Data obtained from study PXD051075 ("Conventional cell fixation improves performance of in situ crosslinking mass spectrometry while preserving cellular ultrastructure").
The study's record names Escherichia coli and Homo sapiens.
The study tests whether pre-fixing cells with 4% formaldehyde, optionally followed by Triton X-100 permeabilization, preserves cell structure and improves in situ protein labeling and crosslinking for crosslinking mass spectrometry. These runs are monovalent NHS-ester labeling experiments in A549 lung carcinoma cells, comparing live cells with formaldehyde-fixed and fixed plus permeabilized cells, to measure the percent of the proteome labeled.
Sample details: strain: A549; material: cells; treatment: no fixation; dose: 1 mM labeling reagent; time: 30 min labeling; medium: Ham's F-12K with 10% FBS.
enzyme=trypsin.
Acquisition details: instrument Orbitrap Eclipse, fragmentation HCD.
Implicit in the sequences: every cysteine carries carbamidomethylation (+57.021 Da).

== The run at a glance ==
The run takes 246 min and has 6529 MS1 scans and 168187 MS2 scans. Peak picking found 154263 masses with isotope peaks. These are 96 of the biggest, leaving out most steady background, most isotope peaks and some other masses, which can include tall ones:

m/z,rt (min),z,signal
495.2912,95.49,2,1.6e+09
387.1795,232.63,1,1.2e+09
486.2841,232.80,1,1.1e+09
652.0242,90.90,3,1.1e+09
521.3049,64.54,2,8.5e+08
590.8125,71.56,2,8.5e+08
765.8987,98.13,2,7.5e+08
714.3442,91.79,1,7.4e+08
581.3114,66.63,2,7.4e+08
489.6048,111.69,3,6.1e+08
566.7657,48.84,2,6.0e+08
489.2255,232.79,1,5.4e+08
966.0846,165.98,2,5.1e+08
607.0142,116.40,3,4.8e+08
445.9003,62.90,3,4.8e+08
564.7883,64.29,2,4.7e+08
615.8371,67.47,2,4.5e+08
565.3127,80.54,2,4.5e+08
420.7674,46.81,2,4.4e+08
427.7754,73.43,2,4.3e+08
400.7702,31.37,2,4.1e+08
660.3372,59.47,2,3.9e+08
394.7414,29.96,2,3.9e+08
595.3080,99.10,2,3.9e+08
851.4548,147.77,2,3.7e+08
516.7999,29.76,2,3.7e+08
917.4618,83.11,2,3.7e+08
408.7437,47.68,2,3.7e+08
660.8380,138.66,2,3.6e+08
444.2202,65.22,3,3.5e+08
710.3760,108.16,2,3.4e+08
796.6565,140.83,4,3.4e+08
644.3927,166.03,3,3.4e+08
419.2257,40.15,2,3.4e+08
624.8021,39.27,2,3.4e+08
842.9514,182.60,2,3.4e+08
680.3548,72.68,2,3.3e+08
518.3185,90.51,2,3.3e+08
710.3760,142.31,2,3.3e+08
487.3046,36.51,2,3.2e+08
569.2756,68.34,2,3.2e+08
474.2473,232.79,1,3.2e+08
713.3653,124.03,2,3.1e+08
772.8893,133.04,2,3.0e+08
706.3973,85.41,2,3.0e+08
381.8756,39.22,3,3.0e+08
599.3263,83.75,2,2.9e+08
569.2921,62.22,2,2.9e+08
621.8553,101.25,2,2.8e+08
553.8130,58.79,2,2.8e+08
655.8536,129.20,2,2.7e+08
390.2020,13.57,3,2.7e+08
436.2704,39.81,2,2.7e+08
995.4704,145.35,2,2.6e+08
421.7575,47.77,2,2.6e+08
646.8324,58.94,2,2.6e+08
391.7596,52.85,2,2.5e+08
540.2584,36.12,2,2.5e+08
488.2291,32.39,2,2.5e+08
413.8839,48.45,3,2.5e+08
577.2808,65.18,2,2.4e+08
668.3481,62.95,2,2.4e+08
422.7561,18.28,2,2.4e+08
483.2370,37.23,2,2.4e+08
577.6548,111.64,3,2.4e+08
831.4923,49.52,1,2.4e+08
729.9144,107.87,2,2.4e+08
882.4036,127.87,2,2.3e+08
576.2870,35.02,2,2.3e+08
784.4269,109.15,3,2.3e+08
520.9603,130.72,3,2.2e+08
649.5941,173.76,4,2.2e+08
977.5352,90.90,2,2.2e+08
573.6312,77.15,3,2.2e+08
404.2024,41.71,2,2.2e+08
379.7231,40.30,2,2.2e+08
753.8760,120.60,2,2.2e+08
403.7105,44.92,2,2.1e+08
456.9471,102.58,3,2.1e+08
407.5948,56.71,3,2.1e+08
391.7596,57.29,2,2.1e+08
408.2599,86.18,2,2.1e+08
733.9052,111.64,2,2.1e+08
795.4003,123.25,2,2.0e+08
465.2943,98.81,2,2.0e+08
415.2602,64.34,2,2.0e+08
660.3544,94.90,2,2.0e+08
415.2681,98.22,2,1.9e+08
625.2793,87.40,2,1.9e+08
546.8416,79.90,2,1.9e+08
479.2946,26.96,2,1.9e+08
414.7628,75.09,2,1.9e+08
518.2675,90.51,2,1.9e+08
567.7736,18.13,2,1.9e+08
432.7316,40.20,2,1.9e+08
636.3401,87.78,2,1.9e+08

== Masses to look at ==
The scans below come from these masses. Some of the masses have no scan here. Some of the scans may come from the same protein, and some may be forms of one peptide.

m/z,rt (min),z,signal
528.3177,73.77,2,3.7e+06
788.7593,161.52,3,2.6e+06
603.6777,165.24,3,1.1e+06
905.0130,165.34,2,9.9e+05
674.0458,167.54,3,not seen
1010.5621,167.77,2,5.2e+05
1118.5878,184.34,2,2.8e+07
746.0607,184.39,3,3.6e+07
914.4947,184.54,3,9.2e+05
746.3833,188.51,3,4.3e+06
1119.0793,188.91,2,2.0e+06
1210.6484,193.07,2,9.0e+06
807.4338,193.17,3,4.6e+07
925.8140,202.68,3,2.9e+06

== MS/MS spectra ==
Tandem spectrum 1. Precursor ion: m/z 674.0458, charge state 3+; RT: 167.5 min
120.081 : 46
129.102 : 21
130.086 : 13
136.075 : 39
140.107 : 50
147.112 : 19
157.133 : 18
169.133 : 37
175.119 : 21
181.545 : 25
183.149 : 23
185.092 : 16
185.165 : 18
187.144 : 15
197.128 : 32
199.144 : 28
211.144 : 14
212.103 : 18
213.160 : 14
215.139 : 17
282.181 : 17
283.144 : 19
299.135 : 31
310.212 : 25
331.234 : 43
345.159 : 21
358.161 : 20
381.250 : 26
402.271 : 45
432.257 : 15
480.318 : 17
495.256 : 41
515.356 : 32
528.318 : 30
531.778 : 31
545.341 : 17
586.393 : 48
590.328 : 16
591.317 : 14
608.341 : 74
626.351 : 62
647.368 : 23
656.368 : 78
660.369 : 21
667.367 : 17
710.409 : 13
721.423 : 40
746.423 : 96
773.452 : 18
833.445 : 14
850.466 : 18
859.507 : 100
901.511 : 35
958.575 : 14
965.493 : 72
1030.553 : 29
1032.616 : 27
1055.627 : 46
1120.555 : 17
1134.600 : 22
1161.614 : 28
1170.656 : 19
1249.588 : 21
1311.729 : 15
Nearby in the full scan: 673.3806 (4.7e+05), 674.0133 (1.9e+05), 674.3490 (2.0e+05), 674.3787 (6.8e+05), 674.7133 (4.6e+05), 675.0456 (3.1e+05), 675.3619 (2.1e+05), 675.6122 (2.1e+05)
Fragment assignments:
| m/z | ion |
|---|---|
| 859.507 | y7+ |
| 746.423 | y6+ |
| 608.341 | b6+ |
| 965.493 | b9+ |
| 586.393 | y5+ |
| 1055.627 | y9+ |
| 402.271 | y3+ |
| 331.234 | y2+ |
| 495.256 | b5+ |
| 721.423 | b7+ |
| 169.133 | int PV-CO |
| 515.356 | y4+ |
| 197.128 | int PV |
| 299.135 | b3+ |
| 528.318 | y9++ |
| 1161.614 | b11+ |
| 310.212 | int PVL |
| 129.102 | y1-H2O+ |
| 345.159 | int LCA |
| 358.161 | int LED |
| 1170.656 | y10+ |
| 147.112 | y1+ |
| 185.165 | int VL-CO |
| 212.103 | b2+ |
| 850.466 | b8+ |
| 667.367 | int PVLLED |
| 185.092 | int SP |
| 590.328 | b6-H2O+ |
| 213.160 | int VL |
| 591.317 | b6-NH3+ |
| 833.445 | b8-NH3+ |
| 958.575 | y8+ |
| 130.086 | y1-NH3+ |
Peptide call: PNSPVLLEDPVLCALAK[Propionyl]K [strong]
Source protein: Aldo-keto reductase family 1 member C1 (AKR1C1, Q04828) (or a close relative)

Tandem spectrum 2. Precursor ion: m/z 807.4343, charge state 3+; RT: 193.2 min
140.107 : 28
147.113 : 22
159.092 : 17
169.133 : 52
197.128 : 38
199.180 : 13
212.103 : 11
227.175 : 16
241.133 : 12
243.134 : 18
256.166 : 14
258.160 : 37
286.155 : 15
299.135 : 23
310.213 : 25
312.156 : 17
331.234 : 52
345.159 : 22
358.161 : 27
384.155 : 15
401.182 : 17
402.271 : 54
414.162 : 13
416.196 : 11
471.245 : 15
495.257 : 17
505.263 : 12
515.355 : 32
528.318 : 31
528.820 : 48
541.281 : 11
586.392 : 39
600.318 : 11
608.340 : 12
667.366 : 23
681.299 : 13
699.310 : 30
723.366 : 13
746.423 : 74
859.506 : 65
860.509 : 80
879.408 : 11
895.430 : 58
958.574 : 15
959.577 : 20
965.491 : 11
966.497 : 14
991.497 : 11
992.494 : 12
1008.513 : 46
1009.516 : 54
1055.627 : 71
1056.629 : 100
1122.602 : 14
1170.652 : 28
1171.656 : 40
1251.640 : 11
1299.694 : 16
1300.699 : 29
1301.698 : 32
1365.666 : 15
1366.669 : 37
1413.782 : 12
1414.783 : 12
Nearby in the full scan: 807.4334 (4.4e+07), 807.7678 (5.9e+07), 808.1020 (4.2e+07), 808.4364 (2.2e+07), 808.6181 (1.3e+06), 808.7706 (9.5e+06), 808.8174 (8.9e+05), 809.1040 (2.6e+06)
Compared with scan 1, this peptide measures about 400.17 Da heavier. Shared peaks include that scan's y4+, y5+, y6+, y7+, y8+, y9+, y9++ and y10+. Moved by the same mass: that scan's b3+ to 699.310 (b6+ here), b5+ to 895.430 (b8+ here), b6+ to 1008.513 (b9+ here), b9+ to 1365.666 (b12+ here).
Fragment assignments:
| m/z | ion |
|---|---|
| 746.423 | y6+ |
| 1055.627 | y9+ |
| 859.506 | y7+ |
| 895.430 | b8+ |
| 402.271 | y3+ |
| 1009.516 | b9+ isotope |
| 331.234 | y2+ |
| 169.133 | int PV-CO |
| 1008.513 | b9+ |
| 1171.656 | y10+ isotope |
| 586.392 | y5+ |
| 197.128 | int PV |
| 258.160 | a2+ |
| 515.355 | y4+ |
| 528.318 | y9++ |
| 699.310 | b6+ |
| 1170.652 | y10+ |
| 358.161 | int LED |
| 310.213 | int PVL |
| 299.135 | int PNS |
| 667.366 | int PVLLED |
| 345.159 | int LCA |
| 147.113 | y1+ |
| 243.134 | int LE |
| 495.257 | int PNSPV |
| 312.156 | int VDP |
| 401.182 | b3+ |
| 159.092 | imm. W |
| 1299.694 | y11+ |
| 227.175 | int LL |
| 471.245 | int LLED |
| 1365.666 | b12+ |
| 286.155 | b2+ |
| 958.574 | y8+ |
| 256.166 | int AK[Propionyl] |
| 414.162 | int DPNS |
| 199.180 | int LL-CO |
| 681.299 | b6-H2O+ |
| 608.340 | int PNSPVL |
| 992.494 | b9-NH3+ isotope |
| 416.196 | int CALA |
| 541.281 | int PVLCA |
| 212.103 | int PN |
| 991.497 | b9-NH3+ |
Peptide call: WVDPNSPVLLEDPVLCALAK[Propionyl]K [strong]
Source protein: Aldo-keto reductase family 1 member C1 (AKR1C1, Q04828) (or a close relative)

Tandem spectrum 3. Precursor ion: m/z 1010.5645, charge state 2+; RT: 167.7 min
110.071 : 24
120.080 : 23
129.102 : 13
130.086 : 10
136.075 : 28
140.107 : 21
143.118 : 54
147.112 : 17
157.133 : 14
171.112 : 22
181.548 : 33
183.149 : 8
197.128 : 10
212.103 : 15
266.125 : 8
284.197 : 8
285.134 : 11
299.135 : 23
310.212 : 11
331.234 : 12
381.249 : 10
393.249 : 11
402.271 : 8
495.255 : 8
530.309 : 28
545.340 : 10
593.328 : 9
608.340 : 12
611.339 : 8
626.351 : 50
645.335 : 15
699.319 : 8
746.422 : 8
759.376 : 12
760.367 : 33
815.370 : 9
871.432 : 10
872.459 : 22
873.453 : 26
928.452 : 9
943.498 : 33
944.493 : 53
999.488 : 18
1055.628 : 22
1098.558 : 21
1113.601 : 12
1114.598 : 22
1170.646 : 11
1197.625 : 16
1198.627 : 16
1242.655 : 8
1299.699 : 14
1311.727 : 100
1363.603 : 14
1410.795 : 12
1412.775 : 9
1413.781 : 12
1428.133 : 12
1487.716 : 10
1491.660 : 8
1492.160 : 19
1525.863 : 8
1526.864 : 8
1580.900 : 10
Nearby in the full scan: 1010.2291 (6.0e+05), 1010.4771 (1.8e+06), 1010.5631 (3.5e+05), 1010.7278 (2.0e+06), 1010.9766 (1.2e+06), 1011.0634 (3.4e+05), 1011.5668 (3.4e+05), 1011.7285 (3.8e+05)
Same neutral mass as scan 1, at another charge and at about the same time. Shared peaks include that scan's b5+, b6+, y1+, y2+, y3+, y6+, y9+ and y10+.
Fragment assignments:
| m/z | ion |
|---|---|
| 299.135 | b3+ |
| 1055.628 | y9+ |
| 147.112 | y1+ |
| 212.103 | b2+ |
| 1299.699 | y11+ |
| 129.102 | y1-H2O+ |
| 331.234 | y2+ |
| 1413.781 | y12+ isotope |
| 608.340 | b6+ |
| 1170.646 | y10+ |
| 130.086 | y1-NH3+ |
| 1412.775 | y12+ |
| 746.422 | y6+ |
| 495.255 | b5+ |
| 402.271 | y3+ |
| 1526.864 | y13+ isotope |
| 1525.863 | y13+ |
Peptide call: PNSPVLLEDPVLCALAK[Propionyl]K [strong]
Source protein: Aldo-keto reductase family 1 member C1 (AKR1C1, Q04828) (or a close relative)

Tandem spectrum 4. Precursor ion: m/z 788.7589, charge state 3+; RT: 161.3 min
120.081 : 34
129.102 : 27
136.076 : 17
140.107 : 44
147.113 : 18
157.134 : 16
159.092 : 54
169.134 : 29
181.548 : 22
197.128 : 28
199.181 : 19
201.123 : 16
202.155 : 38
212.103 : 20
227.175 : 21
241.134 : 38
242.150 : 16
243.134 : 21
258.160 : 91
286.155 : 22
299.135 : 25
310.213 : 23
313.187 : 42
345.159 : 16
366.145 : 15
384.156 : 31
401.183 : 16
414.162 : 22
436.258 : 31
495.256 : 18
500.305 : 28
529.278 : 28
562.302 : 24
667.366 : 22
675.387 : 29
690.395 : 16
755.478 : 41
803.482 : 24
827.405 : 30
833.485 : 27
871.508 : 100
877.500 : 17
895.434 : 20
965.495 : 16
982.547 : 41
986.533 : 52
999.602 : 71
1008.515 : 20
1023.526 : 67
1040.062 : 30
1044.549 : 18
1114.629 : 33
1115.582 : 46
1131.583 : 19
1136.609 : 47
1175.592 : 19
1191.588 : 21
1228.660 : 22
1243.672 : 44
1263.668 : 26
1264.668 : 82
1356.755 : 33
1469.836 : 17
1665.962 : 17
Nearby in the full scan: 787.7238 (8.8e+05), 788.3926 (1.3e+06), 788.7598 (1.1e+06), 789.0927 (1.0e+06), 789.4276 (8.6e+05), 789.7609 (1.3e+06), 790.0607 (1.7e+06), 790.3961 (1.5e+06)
Against scan 2, the neutral mass is about 56.03 Da lighter. Recurring here: that scan's b2+, b3+, b8+, b9+ and y1+. Moved by the same mass, divided by the ion's charge: that scan's y6+ to 690.395, y7+ to 803.482, y9+ to 999.602, y9++ to 500.305, y10+ to 1114.629.
Fragment assignments:
| m/z | ion |
|---|---|
| 258.160 | a2+ |
| 999.602 | y9+ |
| 159.092 | imm. W |
| 1243.672 | y11+ |
| 982.547 | y18++ |
| 1356.755 | y12+ |
| 1114.629 | y10+ |
| 1040.062 | y19++ |
| 500.305 | y9++ |
| 129.102 | y1-H2O+ |
| 833.485 | y15++ |
| 299.135 | int PNS |
| 803.482 | y7+ |
| 310.213 | int PVL |
| 667.366 | int PVLLED |
| 414.162 | int DPNS |
| 286.155 | b2+ |
| 895.434 | b8+ |
| 1008.515 | b9+ |
| 147.113 | y1+ |
| 495.256 | int PNSPV |
| 1469.836 | y13+ |
| 1665.962 | y15+ |
| 401.183 | b3+ |
| 690.395 | y6+ |
| 345.159 | int LCA |
Peptide call: WVDPNSPVLLEDPVLCALAKK [very strong]
Source protein: Aldo-keto reductase family 1 member C1 (AKR1C1, Q04828) (or a close relative)

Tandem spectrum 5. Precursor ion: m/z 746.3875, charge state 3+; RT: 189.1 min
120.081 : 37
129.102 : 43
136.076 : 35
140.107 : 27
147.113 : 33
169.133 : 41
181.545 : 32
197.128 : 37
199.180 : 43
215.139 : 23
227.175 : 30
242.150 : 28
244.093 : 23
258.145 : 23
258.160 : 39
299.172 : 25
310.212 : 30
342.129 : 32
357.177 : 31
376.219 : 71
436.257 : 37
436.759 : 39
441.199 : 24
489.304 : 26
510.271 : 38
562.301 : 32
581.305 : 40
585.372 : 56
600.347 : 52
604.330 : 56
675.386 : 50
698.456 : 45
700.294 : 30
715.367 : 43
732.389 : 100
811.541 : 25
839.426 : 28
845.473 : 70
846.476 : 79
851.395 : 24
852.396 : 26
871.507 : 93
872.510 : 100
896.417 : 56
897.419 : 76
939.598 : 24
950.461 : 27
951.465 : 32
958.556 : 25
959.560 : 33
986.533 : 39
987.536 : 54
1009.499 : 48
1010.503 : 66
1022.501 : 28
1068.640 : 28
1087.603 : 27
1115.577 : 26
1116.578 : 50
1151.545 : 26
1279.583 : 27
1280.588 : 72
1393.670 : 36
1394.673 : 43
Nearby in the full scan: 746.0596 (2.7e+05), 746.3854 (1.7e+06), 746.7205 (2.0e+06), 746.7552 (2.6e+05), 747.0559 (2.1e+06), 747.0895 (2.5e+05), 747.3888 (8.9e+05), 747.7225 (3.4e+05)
Fragment assignments:
| m/z | ion |
|---|---|
| 872.510 | y8+ isotope |
| 871.507 | y8+ |
| 896.417 | b8+ |
| 675.386 | y6+ |
| 1009.499 | b9+ |
| 129.102 | y1-H2O+ |
| 258.160 | a2+ |
| 436.759 | y8++ isotope |
| 986.533 | y9+ |
| 436.257 | y8++ |
| 147.113 | y1+ |
| 562.301 | y5+ |
| 700.294 | b6+ |
| 1115.577 | y10+ |
Peptide call: WVDPN[Deamidated]SPVLLEDPVLCALAK [moderate]
Source protein: Aldo-keto reductase family 1 member C1 (AKR1C1, Q04828) (or a close relative), if the peptide is right

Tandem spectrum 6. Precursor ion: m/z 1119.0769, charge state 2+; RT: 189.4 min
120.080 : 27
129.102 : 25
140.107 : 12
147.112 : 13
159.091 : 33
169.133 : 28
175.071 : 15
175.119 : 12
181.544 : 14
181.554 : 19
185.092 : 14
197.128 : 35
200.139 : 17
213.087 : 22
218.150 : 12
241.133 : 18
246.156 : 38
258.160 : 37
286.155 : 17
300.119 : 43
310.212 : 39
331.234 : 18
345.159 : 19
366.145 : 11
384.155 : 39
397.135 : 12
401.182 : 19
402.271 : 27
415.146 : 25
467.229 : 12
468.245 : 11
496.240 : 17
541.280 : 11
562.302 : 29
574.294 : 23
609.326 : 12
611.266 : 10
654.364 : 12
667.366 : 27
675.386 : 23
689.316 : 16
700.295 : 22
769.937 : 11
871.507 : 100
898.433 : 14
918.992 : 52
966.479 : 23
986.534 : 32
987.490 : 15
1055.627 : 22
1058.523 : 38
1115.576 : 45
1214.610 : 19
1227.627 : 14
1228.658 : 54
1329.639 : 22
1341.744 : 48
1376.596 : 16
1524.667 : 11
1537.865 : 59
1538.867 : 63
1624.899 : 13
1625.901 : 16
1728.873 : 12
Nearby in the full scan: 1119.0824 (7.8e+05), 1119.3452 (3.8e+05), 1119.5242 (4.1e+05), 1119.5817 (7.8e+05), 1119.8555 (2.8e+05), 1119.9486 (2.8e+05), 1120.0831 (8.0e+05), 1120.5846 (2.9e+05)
Compared with scan 4, the neutral mass is about 127.12 Da lighter. Recurring here: scan 4's b2+, b3+ and y1+. Moved by the same mass, divided by the ion's charge: that scan's y18++ to 918.992 (y17++ here).
Fragment assignments:
| m/z | ion |
|---|---|
| 871.507 | y8+ |
| 1538.867 | y14+ isotope |
| 1537.865 | y14+ |
| 1228.658 | y11+ |
| 918.992 | y17++ |
| 1341.744 | y12+ |
| 1115.576 | y10+ |
| 300.119 | int PN[Deamidated]S |
| 310.212 | int PVL |
| 258.160 | a2+ |
| 197.128 | int PV |
| 159.091 | imm. W |
| 986.534 | y9+ |
| 562.302 | y5+ |
| 169.133 | int PV-CO |
| 402.271 | y4+ |
| 667.366 | int PVLLED |
| 129.102 | y1-H2O+ |
| 415.146 | int DPN[Deamidated]S |
| 675.386 | y6+ |
| 213.087 | int DP |
| 700.295 | b6+ |
| 401.182 | b3+ |
| 345.159 | int LCA |
| 331.234 | y3+ |
| 286.155 | b2+ |
| 496.240 | int PN[Deamidated]SPV |
| 200.139 | y2-H2O+ |
| 1625.901 | y15+ isotope |
| 185.092 | int SP |
| 147.112 | y1+ |
| 1624.899 | y15+ |
| 654.364 | int PVLCAL |
| 218.150 | y2+ |
| 609.326 | int PN[Deamidated]SPVL |
| 541.280 | int PVLCA |
Peptide call: WVDPN[Deamidated]SPVLLEDPVLCALAK [strong]
Source protein: Aldo-keto reductase family 1 member C1 (AKR1C1, Q04828) (or a close relative)

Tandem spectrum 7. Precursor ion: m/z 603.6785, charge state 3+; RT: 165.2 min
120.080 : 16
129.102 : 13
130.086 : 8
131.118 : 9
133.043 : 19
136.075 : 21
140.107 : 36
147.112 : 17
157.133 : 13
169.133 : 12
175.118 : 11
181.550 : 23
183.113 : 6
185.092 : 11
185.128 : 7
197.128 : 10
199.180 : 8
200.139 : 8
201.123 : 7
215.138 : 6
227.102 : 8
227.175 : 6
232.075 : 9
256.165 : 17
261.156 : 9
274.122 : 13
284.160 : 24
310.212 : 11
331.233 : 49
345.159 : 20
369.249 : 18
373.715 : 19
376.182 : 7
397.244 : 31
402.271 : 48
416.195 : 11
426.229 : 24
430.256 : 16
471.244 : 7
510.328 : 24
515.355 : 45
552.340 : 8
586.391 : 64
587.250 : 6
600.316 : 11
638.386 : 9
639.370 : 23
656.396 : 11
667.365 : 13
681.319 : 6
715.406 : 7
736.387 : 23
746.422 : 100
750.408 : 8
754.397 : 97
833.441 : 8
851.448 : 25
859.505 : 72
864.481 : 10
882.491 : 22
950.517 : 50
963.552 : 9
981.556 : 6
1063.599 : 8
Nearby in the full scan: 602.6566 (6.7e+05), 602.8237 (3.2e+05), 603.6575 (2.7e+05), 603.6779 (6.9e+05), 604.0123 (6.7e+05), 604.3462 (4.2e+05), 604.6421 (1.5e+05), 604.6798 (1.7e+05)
Against scan 3, this peptide measures about 211.10 Da lighter. The peaks in common include scan 3's y1+, y2+, y3+ and y6+. Shifted by that mass: that scan's b5+ to 284.160 (b3+ here), b6+ to 397.244 (b4+ here).
Fragment assignments:
| m/z | ion |
|---|---|
| 746.422 | y6+ |
| 754.397 | b7+ |
| 859.505 | y7+ |
| 586.391 | y5+ |
| 950.517 | b9+ |
| 331.233 | y2+ |
| 402.271 | y3+ |
| 515.355 | y4+ |
| 397.244 | b4+ |
| 851.448 | b8+ |
| 284.160 | b3+ |
| 510.328 | b5+ |
| 736.387 | b7-H2O+ |
| 639.370 | b6+ |
| 345.159 | int LCA |
| 133.043 | imm. C(cam) |
| 373.715 | y6++ |
| 369.249 | a4+ |
| 147.112 | y1+ |
| 256.165 | a3+ |
| 430.256 | y7++ |
| 129.102 | y1-H2O+ |
| 274.122 | int LC |
| 667.365 | int PVLLED |
| 157.133 | int AL-CO |
| 169.133 | int PV-CO |
| 310.212 | int PVL |
| 416.195 | int CALA |
| 185.092 | b2+ |
| 197.128 | int PV |
| 232.075 | int CA |
| 1063.599 | b10+ |
| 552.340 | int PVLLE |
| 199.180 | int LL-CO |
| 130.086 | y1-NH3+ |
| 833.441 | b8-H2O+ |
| 471.244 | int LLED |
| 185.128 | int AL |
| 227.175 | int LL |
Peptide call: SPVLLEDPVLCALAK[Propionyl]K [strong]
Source protein: Aldo-keto reductase family 1 member C1 (AKR1C1, Q04828) (or a close relative)

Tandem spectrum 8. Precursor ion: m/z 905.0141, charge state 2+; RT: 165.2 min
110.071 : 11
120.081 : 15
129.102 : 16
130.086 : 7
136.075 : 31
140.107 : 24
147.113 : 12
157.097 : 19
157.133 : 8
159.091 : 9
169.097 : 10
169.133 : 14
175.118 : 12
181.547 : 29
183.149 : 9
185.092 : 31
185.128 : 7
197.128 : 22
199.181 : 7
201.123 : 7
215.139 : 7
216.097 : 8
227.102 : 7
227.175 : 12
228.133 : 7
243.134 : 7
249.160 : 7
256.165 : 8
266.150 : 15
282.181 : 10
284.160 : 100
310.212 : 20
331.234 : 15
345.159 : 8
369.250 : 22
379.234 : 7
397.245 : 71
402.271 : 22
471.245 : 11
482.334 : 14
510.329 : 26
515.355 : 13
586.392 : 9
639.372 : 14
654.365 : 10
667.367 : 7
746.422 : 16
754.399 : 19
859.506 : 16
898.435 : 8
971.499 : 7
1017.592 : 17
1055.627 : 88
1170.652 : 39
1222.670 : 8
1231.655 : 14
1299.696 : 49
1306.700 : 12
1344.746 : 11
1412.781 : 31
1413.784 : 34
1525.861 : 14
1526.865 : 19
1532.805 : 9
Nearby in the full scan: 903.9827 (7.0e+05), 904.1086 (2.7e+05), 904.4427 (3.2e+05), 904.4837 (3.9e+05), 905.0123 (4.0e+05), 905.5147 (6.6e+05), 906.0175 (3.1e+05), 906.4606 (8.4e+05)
The same neutral mass as scan 7, at another charge and at about the same time. Shared peaks include that scan's b7+, y1+, y2+, y3+, y4+, y5+, y6+ and y7+.
Fragment assignments:
| m/z | ion |
|---|---|
| 284.160 | b3+ |
| 1055.627 | y9+ |
| 397.245 | b4+ |
| 1299.696 | y11+ |
| 1170.652 | y10+ |
| 1413.784 | y12+ isotope |
| 185.092 | b2+ |
| 1412.781 | y12+ |
| 510.329 | b5+ |
| 369.250 | a4+ |
| 402.271 | y3+ |
| 197.128 | int PV |
| 310.212 | int PVL |
| 1526.865 | y13+ isotope |
| 754.399 | b7+ |
| 157.097 | a2+ |
| 859.506 | y7+ |
| 129.102 | y1-H2O+ |
| 746.422 | y6+ |
| 331.234 | y2+ |
| 266.150 | b3-H2O+ |
| 639.372 | b6+ |
| 1525.861 | y13+ |
| 169.133 | int PV-CO |
| 482.334 | a5+ |
| 515.355 | y4+ |
| 227.175 | int LL |
| 147.113 | y1+ |
| 471.245 | int LLED |
| 654.365 | int PVLCAL |
| 586.392 | y5+ |
| 256.165 | a3+ |
| 345.159 | int LCA |
| 157.133 | int AL-CO |
| 243.134 | int LE |
| 215.139 | int LE-CO |
| 185.128 | int AL |
| 379.234 | b4-H2O+ |
| 199.181 | int LL-CO |
| 130.086 | y1-NH3+ |
| 667.367 | int PVLLED |
Peptide call: SPVLLEDPVLCALAK[Propionyl]K [strong]
Source protein: Aldo-keto reductase family 1 member C1 (AKR1C1, Q04828) (or a close relative)

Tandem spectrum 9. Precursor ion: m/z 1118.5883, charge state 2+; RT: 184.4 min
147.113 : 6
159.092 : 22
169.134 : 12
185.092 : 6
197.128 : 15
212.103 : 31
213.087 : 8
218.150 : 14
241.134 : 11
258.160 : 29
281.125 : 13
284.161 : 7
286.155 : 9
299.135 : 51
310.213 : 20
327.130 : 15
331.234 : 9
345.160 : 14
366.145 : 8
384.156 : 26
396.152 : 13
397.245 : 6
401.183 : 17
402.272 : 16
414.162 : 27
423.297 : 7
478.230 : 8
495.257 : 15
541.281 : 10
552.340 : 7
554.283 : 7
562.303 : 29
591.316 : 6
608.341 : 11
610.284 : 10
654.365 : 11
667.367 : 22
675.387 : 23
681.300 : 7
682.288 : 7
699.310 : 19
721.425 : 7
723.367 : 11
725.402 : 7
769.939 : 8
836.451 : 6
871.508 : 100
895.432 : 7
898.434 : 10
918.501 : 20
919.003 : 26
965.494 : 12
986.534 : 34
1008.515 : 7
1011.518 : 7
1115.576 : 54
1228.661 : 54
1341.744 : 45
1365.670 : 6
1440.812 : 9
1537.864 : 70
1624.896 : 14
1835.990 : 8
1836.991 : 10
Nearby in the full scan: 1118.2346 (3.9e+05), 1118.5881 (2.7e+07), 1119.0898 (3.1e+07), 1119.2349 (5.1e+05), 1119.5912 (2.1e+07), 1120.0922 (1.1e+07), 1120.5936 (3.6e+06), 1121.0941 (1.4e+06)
Relative to scan 6, this peptide measures about 0.98 Da lighter. Shared peaks include scan 6's y6+, y8+, y9+, y10+, y11+, y12+, y14+ and y15+. Moved by the same mass, divided by the ion's charge: scan 6's b6+ to 699.310, y17++ to 918.501.
Fragment assignments:
| m/z | ion |
|---|---|
| 871.508 | y8+ |
| 1537.864 | y14+ |
| 1228.661 | y11+ |
| 1115.576 | y10+ |
| 299.135 | int PNS |
| 1341.744 | y12+ |
| 986.534 | y9+ |
| 212.103 | int PN |
| 258.160 | a2+ |
| 562.303 | y5+ |
| 414.162 | int DPNS |
| 919.003 | y17++ isotope |
| 675.387 | y6+ |
| 667.367 | int PVLLED |
| 159.092 | imm. W |
| 918.501 | y17++ |
| 310.213 | int PVL |
| 699.310 | b6+ |
| 401.183 | b3+ |
| 402.272 | y4+ |
| 197.128 | int PV |
| 495.257 | int PNSPV |
| 327.130 | int DPN |
| 345.160 | int LCA |
| 218.150 | y2+ |
| 1624.896 | y15+ |
| 281.125 | int PNS-H2O |
| 169.134 | int PV-CO |
| 654.365 | int PVLCAL |
| 608.341 | int PNSPVL |
| 1836.991 | y17+ isotope |
| 541.281 | int PVLCA |
| 331.234 | y3+ |
| 286.155 | b2+ |
| 1440.812 | y13+ |
| 213.087 | int DP |
| 1835.990 | y17+ |
| 681.300 | b6-H2O+ |
| 1008.515 | b9+ |
| 284.161 | int SPV |
| 895.432 | b8+ |
| 552.340 | int PVLLE |
| 682.288 | b6-NH3+ |
| 423.297 | int PVLL |
| 147.113 | y1+ |
| 185.092 | int SP |
| 1365.670 | b12+ |
| 397.245 | int SPVL |
Peptide call: WVDPNSPVLLEDPVLCALAK [very strong]
Source protein: Aldo-keto reductase family 1 member C1 (AKR1C1, Q04828) (or a close relative)

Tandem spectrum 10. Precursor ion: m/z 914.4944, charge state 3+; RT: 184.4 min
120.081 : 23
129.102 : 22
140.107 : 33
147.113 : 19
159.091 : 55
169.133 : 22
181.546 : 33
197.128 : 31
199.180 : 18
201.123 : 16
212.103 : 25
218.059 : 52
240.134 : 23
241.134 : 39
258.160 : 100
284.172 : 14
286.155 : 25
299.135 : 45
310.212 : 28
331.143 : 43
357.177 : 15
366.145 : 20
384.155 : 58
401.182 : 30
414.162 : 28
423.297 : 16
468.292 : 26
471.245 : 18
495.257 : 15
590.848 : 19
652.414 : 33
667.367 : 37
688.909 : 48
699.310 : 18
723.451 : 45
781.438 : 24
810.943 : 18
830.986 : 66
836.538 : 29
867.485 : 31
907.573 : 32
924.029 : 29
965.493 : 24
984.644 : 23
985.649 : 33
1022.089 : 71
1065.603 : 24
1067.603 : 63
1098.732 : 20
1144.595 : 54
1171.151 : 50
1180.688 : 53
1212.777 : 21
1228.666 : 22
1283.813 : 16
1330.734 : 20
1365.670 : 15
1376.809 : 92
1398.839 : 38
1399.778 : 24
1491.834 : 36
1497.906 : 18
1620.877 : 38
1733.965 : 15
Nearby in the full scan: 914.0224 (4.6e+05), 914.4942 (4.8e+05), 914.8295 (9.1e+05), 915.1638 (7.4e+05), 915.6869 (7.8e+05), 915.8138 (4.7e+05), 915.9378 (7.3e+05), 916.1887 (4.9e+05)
Relative to scan 2, this peptide measures about 321.18 Da heavier. Recurring here: scan 2's b2+, b3+, b6+, b12+ and y1+. Moved by the same mass: scan 2's y2+ to 652.414 (y4+ here), y3+ to 723.451 (y5+ here), y4+ to 836.538 (y6+ here), y5+ to 907.573 (y7+ here), y6+ to 1067.603 (y8+ here).
Fragment assignments:
| m/z | ion |
|---|---|
| 258.160 | a2+ |
| 1376.809 | y11+ |
| 1022.089 | y17++ |
| 1067.603 | y8+ |
| 159.091 | imm. W |
| 1180.688 | y9+ |
| 1171.151 | y20++ |
| 688.909 | y11++ |
| 723.451 | y5+ |
| 299.135 | int PNS |
| 1620.877 | y13+ |
| 667.367 | int PVLLED |
| 1491.834 | y12+ |
| 652.414 | y4+ |
| 907.573 | y7+ |
| 867.485 | y14++ |
| 197.128 | int PV |
| 401.182 | b3+ |
| 924.029 | y15++ |
| 836.538 | y6+ |
| 414.162 | int DPNS |
| 310.212 | int PVL |
| 468.292 | y3+ |
| 286.155 | b2+ |
| 212.103 | int PN |
| 1065.603 | y18++ |
| 169.133 | int PV-CO |
| 129.102 | y1-H2O+ |
| 1228.666 | y21++ |
| 590.848 | y9++ |
| 147.113 | y1+ |
| 471.245 | int LLED |
| 699.310 | b6+ |
| 810.943 | y13++ |
| 423.297 | int PVLL |
| 1733.965 | y14+ |
| 1365.670 | b12+ |
| 495.257 | int PNSPV |
| 284.172 | y2+ |
Peptide call: WVDPNSPVLLEDPVLCALAK[Propionyl]K[Propionyl]HK [strong]
Source protein: Aldo-keto reductase family 1 member C1 (AKR1C1, Q04828) (or a close relative)

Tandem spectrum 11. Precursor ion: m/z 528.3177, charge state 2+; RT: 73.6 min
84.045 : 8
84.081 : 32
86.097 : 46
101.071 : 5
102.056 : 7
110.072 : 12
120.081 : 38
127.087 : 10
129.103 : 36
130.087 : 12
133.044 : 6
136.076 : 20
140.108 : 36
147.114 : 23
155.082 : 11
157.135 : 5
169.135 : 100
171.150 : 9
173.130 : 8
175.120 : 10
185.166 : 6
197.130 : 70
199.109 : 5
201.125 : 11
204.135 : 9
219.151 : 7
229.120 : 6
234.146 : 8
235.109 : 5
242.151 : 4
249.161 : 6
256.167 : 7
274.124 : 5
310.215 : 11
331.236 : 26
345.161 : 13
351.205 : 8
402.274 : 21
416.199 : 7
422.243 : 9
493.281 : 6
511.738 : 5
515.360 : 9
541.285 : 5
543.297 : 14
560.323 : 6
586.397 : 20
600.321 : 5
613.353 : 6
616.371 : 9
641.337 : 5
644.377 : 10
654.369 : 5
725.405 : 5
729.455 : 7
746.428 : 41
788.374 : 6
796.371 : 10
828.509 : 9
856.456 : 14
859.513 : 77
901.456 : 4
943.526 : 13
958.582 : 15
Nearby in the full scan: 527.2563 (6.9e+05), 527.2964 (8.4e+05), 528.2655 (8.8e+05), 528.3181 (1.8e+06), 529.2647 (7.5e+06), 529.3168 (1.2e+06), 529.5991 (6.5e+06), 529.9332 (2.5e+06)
Compared with scan 8, the neutral mass is about 753.39 Da lighter. Shared peaks include that scan's y1+, y2+, y3+, y4+, y5+, y6+ and y7+.
Fragment assignments:
| m/z | ion |
|---|---|
| 169.135 | a2+ |
| 859.513 | y7+ |
| 197.130 | b2+ |
| 86.097 | imm. L/I |
| 746.428 | y6+ |
| 129.103 | y1-H2O+ |
| 84.081 | imm. K-NH3 |
| 331.236 | y2+ |
| 147.114 | y1+ |
| 402.274 | y3+ |
| 586.397 | y5+ |
| 958.582 | y8+ |
| 345.161 | int LCA |
| 130.087 | y1-NH3+ |
| 310.215 | b3+ |
| 515.360 | y4+ |
| 416.199 | int CALA |
| 256.167 | int AK[Propionyl] |
| 133.044 | imm. C(cam) |
| 725.405 | b7+ |
| 274.124 | int LC |
| 654.369 | b6+ |
| 541.285 | b5+ |
Peptide call: PVLCALAK[Propionyl]K [strong]
Source protein: Aldo-keto reductase family 1 member C1 (AKR1C1, Q04828) (or a close relative)

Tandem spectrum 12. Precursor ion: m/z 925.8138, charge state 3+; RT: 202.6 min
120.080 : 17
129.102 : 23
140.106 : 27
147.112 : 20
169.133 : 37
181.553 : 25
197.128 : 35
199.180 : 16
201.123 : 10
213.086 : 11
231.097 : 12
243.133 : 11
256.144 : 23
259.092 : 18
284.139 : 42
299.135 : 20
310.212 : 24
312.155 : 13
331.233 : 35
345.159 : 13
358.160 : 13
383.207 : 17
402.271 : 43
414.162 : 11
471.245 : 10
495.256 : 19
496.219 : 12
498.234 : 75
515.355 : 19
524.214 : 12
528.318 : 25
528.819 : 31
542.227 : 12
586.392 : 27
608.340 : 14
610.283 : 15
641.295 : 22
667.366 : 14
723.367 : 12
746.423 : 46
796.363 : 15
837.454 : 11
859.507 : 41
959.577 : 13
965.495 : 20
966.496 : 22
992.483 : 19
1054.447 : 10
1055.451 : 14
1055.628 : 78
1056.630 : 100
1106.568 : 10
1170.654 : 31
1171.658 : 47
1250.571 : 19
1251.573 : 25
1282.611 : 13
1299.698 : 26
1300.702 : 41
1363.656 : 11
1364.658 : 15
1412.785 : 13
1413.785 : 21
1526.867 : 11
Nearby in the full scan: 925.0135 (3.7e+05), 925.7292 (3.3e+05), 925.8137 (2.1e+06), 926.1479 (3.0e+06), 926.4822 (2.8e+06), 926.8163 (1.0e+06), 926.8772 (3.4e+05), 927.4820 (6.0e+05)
Compared with scan 2, this peptide measures about 355.14 Da heavier. Recurring here: scan 2's y4+, y5+, y6+, y7+, y9+, y9++, y10+ and y11+. Shifted by that mass: that scan's b2+ to 641.295 (b5+ here), b6+ to 1054.447 (b9+ here), b8+ to 1250.571 (b11+ here), b9+ to 1363.656 (b12+ here).
Fragment assignments:
| m/z | ion |
|---|---|
| 1056.630 | y9+ isotope |
| 1055.628 | y9+ |
| 498.234 | int PWVD |
| 746.423 | y6+ |
| 402.271 | y3+ |
| 859.507 | y7+ |
| 1300.702 | y11+ isotope |
| 331.233 | y2+ |
| 1170.654 | y10+ |
| 528.819 | y9++ isotope |
| 586.392 | y5+ |
| 1299.698 | y11+ |
| 1251.573 | b11+ isotope |
| 528.318 | y9++ |
| 310.212 | int PVL |
| 129.102 | y1-H2O+ |
| 641.295 | b5+ |
| 1413.785 | y12+ isotope |
| 299.135 | int PNS |
| 147.112 | y1+ |
| 495.256 | int PNSPV |
| 1250.571 | b11+ |
| 515.355 | y4+ |
| 259.092 | b2+ |
| 383.207 | int PWV |
| 1364.658 | b12+ isotope |
| 667.366 | int PVLLED |
| 608.340 | int PNSPVL |
| 1412.785 | y12+ |
| 358.160 | int LED |
| 345.159 | int LCA |
| 312.155 | int VDP |
| 542.227 | b4+ |
| 524.214 | b4-H2O+ |
| 231.097 | a2+ |
| 1363.656 | b12+ |
| 414.162 | int DPNS |
| 471.245 | int LLED |
| 1054.447 | b9+ |
Peptide call: EEPWVDPNSPVLLEDPVLCALAK[Propionyl]K [strong]
Source protein: Aldo-keto reductase family 1 member C1 (AKR1C1, Q04828) (or a close relative)

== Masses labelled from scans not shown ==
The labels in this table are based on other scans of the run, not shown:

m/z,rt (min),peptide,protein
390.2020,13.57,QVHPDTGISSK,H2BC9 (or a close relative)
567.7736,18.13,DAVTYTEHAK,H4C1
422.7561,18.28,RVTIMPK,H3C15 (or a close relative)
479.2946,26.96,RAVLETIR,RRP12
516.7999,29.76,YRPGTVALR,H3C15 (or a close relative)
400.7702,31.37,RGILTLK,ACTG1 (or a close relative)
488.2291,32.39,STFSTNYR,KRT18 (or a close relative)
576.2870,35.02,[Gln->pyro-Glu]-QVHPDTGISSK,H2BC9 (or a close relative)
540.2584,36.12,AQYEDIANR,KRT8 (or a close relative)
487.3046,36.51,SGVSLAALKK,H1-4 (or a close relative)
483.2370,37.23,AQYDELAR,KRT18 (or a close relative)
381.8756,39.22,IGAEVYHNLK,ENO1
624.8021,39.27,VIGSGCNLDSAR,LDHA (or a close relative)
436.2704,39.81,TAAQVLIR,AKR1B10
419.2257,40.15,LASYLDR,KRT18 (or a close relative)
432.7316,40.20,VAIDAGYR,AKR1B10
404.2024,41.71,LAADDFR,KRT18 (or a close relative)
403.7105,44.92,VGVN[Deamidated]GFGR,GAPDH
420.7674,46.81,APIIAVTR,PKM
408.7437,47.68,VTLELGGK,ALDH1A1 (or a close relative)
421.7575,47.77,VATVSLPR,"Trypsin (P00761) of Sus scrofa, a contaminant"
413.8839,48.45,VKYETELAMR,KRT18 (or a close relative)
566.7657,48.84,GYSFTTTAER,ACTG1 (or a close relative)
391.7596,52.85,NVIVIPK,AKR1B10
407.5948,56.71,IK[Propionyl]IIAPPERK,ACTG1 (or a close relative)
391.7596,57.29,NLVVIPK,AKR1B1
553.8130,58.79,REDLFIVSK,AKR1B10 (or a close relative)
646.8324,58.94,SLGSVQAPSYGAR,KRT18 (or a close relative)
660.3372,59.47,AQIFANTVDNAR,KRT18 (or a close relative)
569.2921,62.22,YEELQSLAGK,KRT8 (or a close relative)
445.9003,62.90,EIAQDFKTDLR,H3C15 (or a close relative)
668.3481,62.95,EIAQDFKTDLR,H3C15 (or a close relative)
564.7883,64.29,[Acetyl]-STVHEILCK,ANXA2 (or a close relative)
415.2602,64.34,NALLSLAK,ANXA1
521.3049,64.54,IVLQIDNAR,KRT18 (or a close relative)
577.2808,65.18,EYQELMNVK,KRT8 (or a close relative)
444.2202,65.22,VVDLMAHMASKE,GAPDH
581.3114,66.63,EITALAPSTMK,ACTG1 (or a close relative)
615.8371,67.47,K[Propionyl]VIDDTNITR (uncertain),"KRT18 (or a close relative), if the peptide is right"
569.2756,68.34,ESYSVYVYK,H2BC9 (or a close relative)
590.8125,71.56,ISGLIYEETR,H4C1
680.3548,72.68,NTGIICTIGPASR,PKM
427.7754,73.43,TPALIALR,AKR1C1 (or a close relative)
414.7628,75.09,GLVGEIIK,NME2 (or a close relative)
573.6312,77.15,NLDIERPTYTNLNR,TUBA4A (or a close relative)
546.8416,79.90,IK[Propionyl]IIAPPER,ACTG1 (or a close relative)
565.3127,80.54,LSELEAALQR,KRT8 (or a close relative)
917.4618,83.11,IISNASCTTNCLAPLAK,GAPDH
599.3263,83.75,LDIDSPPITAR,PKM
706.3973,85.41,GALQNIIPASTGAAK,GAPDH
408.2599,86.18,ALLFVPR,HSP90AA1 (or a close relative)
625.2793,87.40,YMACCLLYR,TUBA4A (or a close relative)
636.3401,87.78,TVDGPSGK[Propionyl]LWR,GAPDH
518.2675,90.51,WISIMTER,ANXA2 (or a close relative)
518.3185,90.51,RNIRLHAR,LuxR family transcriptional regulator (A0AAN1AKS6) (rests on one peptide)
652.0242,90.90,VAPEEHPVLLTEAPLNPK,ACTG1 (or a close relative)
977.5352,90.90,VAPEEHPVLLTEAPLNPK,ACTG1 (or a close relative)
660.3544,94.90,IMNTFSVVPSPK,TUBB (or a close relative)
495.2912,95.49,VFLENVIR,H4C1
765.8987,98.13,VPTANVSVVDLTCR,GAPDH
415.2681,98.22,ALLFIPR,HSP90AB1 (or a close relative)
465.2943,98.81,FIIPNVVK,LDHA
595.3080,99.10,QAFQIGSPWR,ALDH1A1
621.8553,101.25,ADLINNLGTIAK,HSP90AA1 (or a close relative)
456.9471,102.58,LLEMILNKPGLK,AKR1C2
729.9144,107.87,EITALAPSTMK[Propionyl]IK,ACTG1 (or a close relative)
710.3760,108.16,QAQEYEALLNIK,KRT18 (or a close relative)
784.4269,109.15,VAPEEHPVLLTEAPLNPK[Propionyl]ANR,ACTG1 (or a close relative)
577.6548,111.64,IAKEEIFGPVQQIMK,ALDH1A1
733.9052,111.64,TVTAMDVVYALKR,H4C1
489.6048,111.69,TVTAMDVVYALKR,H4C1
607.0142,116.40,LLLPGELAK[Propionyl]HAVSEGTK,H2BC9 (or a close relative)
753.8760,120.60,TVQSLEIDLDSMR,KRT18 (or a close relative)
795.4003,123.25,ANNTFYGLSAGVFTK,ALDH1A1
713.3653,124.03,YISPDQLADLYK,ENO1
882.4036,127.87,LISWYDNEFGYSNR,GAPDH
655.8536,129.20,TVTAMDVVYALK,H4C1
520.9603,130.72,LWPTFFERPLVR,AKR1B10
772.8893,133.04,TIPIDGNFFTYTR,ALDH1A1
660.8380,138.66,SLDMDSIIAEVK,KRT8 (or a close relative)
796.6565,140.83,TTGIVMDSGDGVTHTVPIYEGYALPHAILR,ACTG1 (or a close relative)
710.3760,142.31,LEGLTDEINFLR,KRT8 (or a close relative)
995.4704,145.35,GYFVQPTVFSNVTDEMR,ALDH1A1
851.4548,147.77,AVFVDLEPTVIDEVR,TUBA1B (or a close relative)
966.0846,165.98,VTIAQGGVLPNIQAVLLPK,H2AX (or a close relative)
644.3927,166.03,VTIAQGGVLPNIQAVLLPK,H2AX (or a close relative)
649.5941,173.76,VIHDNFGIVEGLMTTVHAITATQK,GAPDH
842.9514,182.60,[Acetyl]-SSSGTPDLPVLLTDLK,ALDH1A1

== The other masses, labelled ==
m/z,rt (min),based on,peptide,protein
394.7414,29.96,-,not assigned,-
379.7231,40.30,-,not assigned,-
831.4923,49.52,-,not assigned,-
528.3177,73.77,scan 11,PVLCALAK[Propionyl]K,AKR1C1 (or a close relative)
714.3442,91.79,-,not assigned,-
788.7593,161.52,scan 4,WVDPNSPVLLEDPVLCALAKK,AKR1C1 (or a close relative)
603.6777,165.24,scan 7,SPVLLEDPVLCALAK[Propionyl]K,AKR1C1 (or a close relative)
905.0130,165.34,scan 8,SPVLLEDPVLCALAK[Propionyl]K,AKR1C1 (or a close relative)
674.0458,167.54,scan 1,PNSPVLLEDPVLCALAK[Propionyl]K,AKR1C1 (or a close relative)
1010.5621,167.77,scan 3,PNSPVLLEDPVLCALAK[Propionyl]K,AKR1C1 (or a close relative)
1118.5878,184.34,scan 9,WVDPNSPVLLEDPVLCALAK,AKR1C1 (or a close relative)
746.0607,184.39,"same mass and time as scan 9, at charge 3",WVDPNSPVLLEDPVLCALAK,AKR1C1 (or a close relative)
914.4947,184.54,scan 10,WVDPNSPVLLEDPVLCALAK[Propionyl]K[Propionyl]HK,AKR1C1 (or a close relative)
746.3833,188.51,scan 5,WVDPN[Deamidated]SPVLLEDPVLCALAK (uncertain),"AKR1C1 (or a close relative), if the peptide is right"
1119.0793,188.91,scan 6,WVDPN[Deamidated]SPVLLEDPVLCALAK,AKR1C1 (or a close relative)
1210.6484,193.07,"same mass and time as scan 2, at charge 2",WVDPNSPVLLEDPVLCALAK[Propionyl]K,AKR1C1 (or a close relative)
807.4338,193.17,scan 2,WVDPNSPVLLEDPVLCALAK[Propionyl]K,AKR1C1 (or a close relative)
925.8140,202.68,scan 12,EEPWVDPNSPVLLEDPVLCALAK[Propionyl]K,AKR1C1 (or a close relative)
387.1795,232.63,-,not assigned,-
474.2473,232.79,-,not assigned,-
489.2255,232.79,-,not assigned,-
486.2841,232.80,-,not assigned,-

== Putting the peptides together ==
- Scans 1, 2, 3, 4, 6, 7, 8, 9, 10, 11 and 12: 7 peptides of Aldo-keto reductase family 1 member C1 (AKR1C1, Q04828). These scans cover residues 224-249 of its 323 residues. Each could also come from a close relative. Scan 5 may belong here too.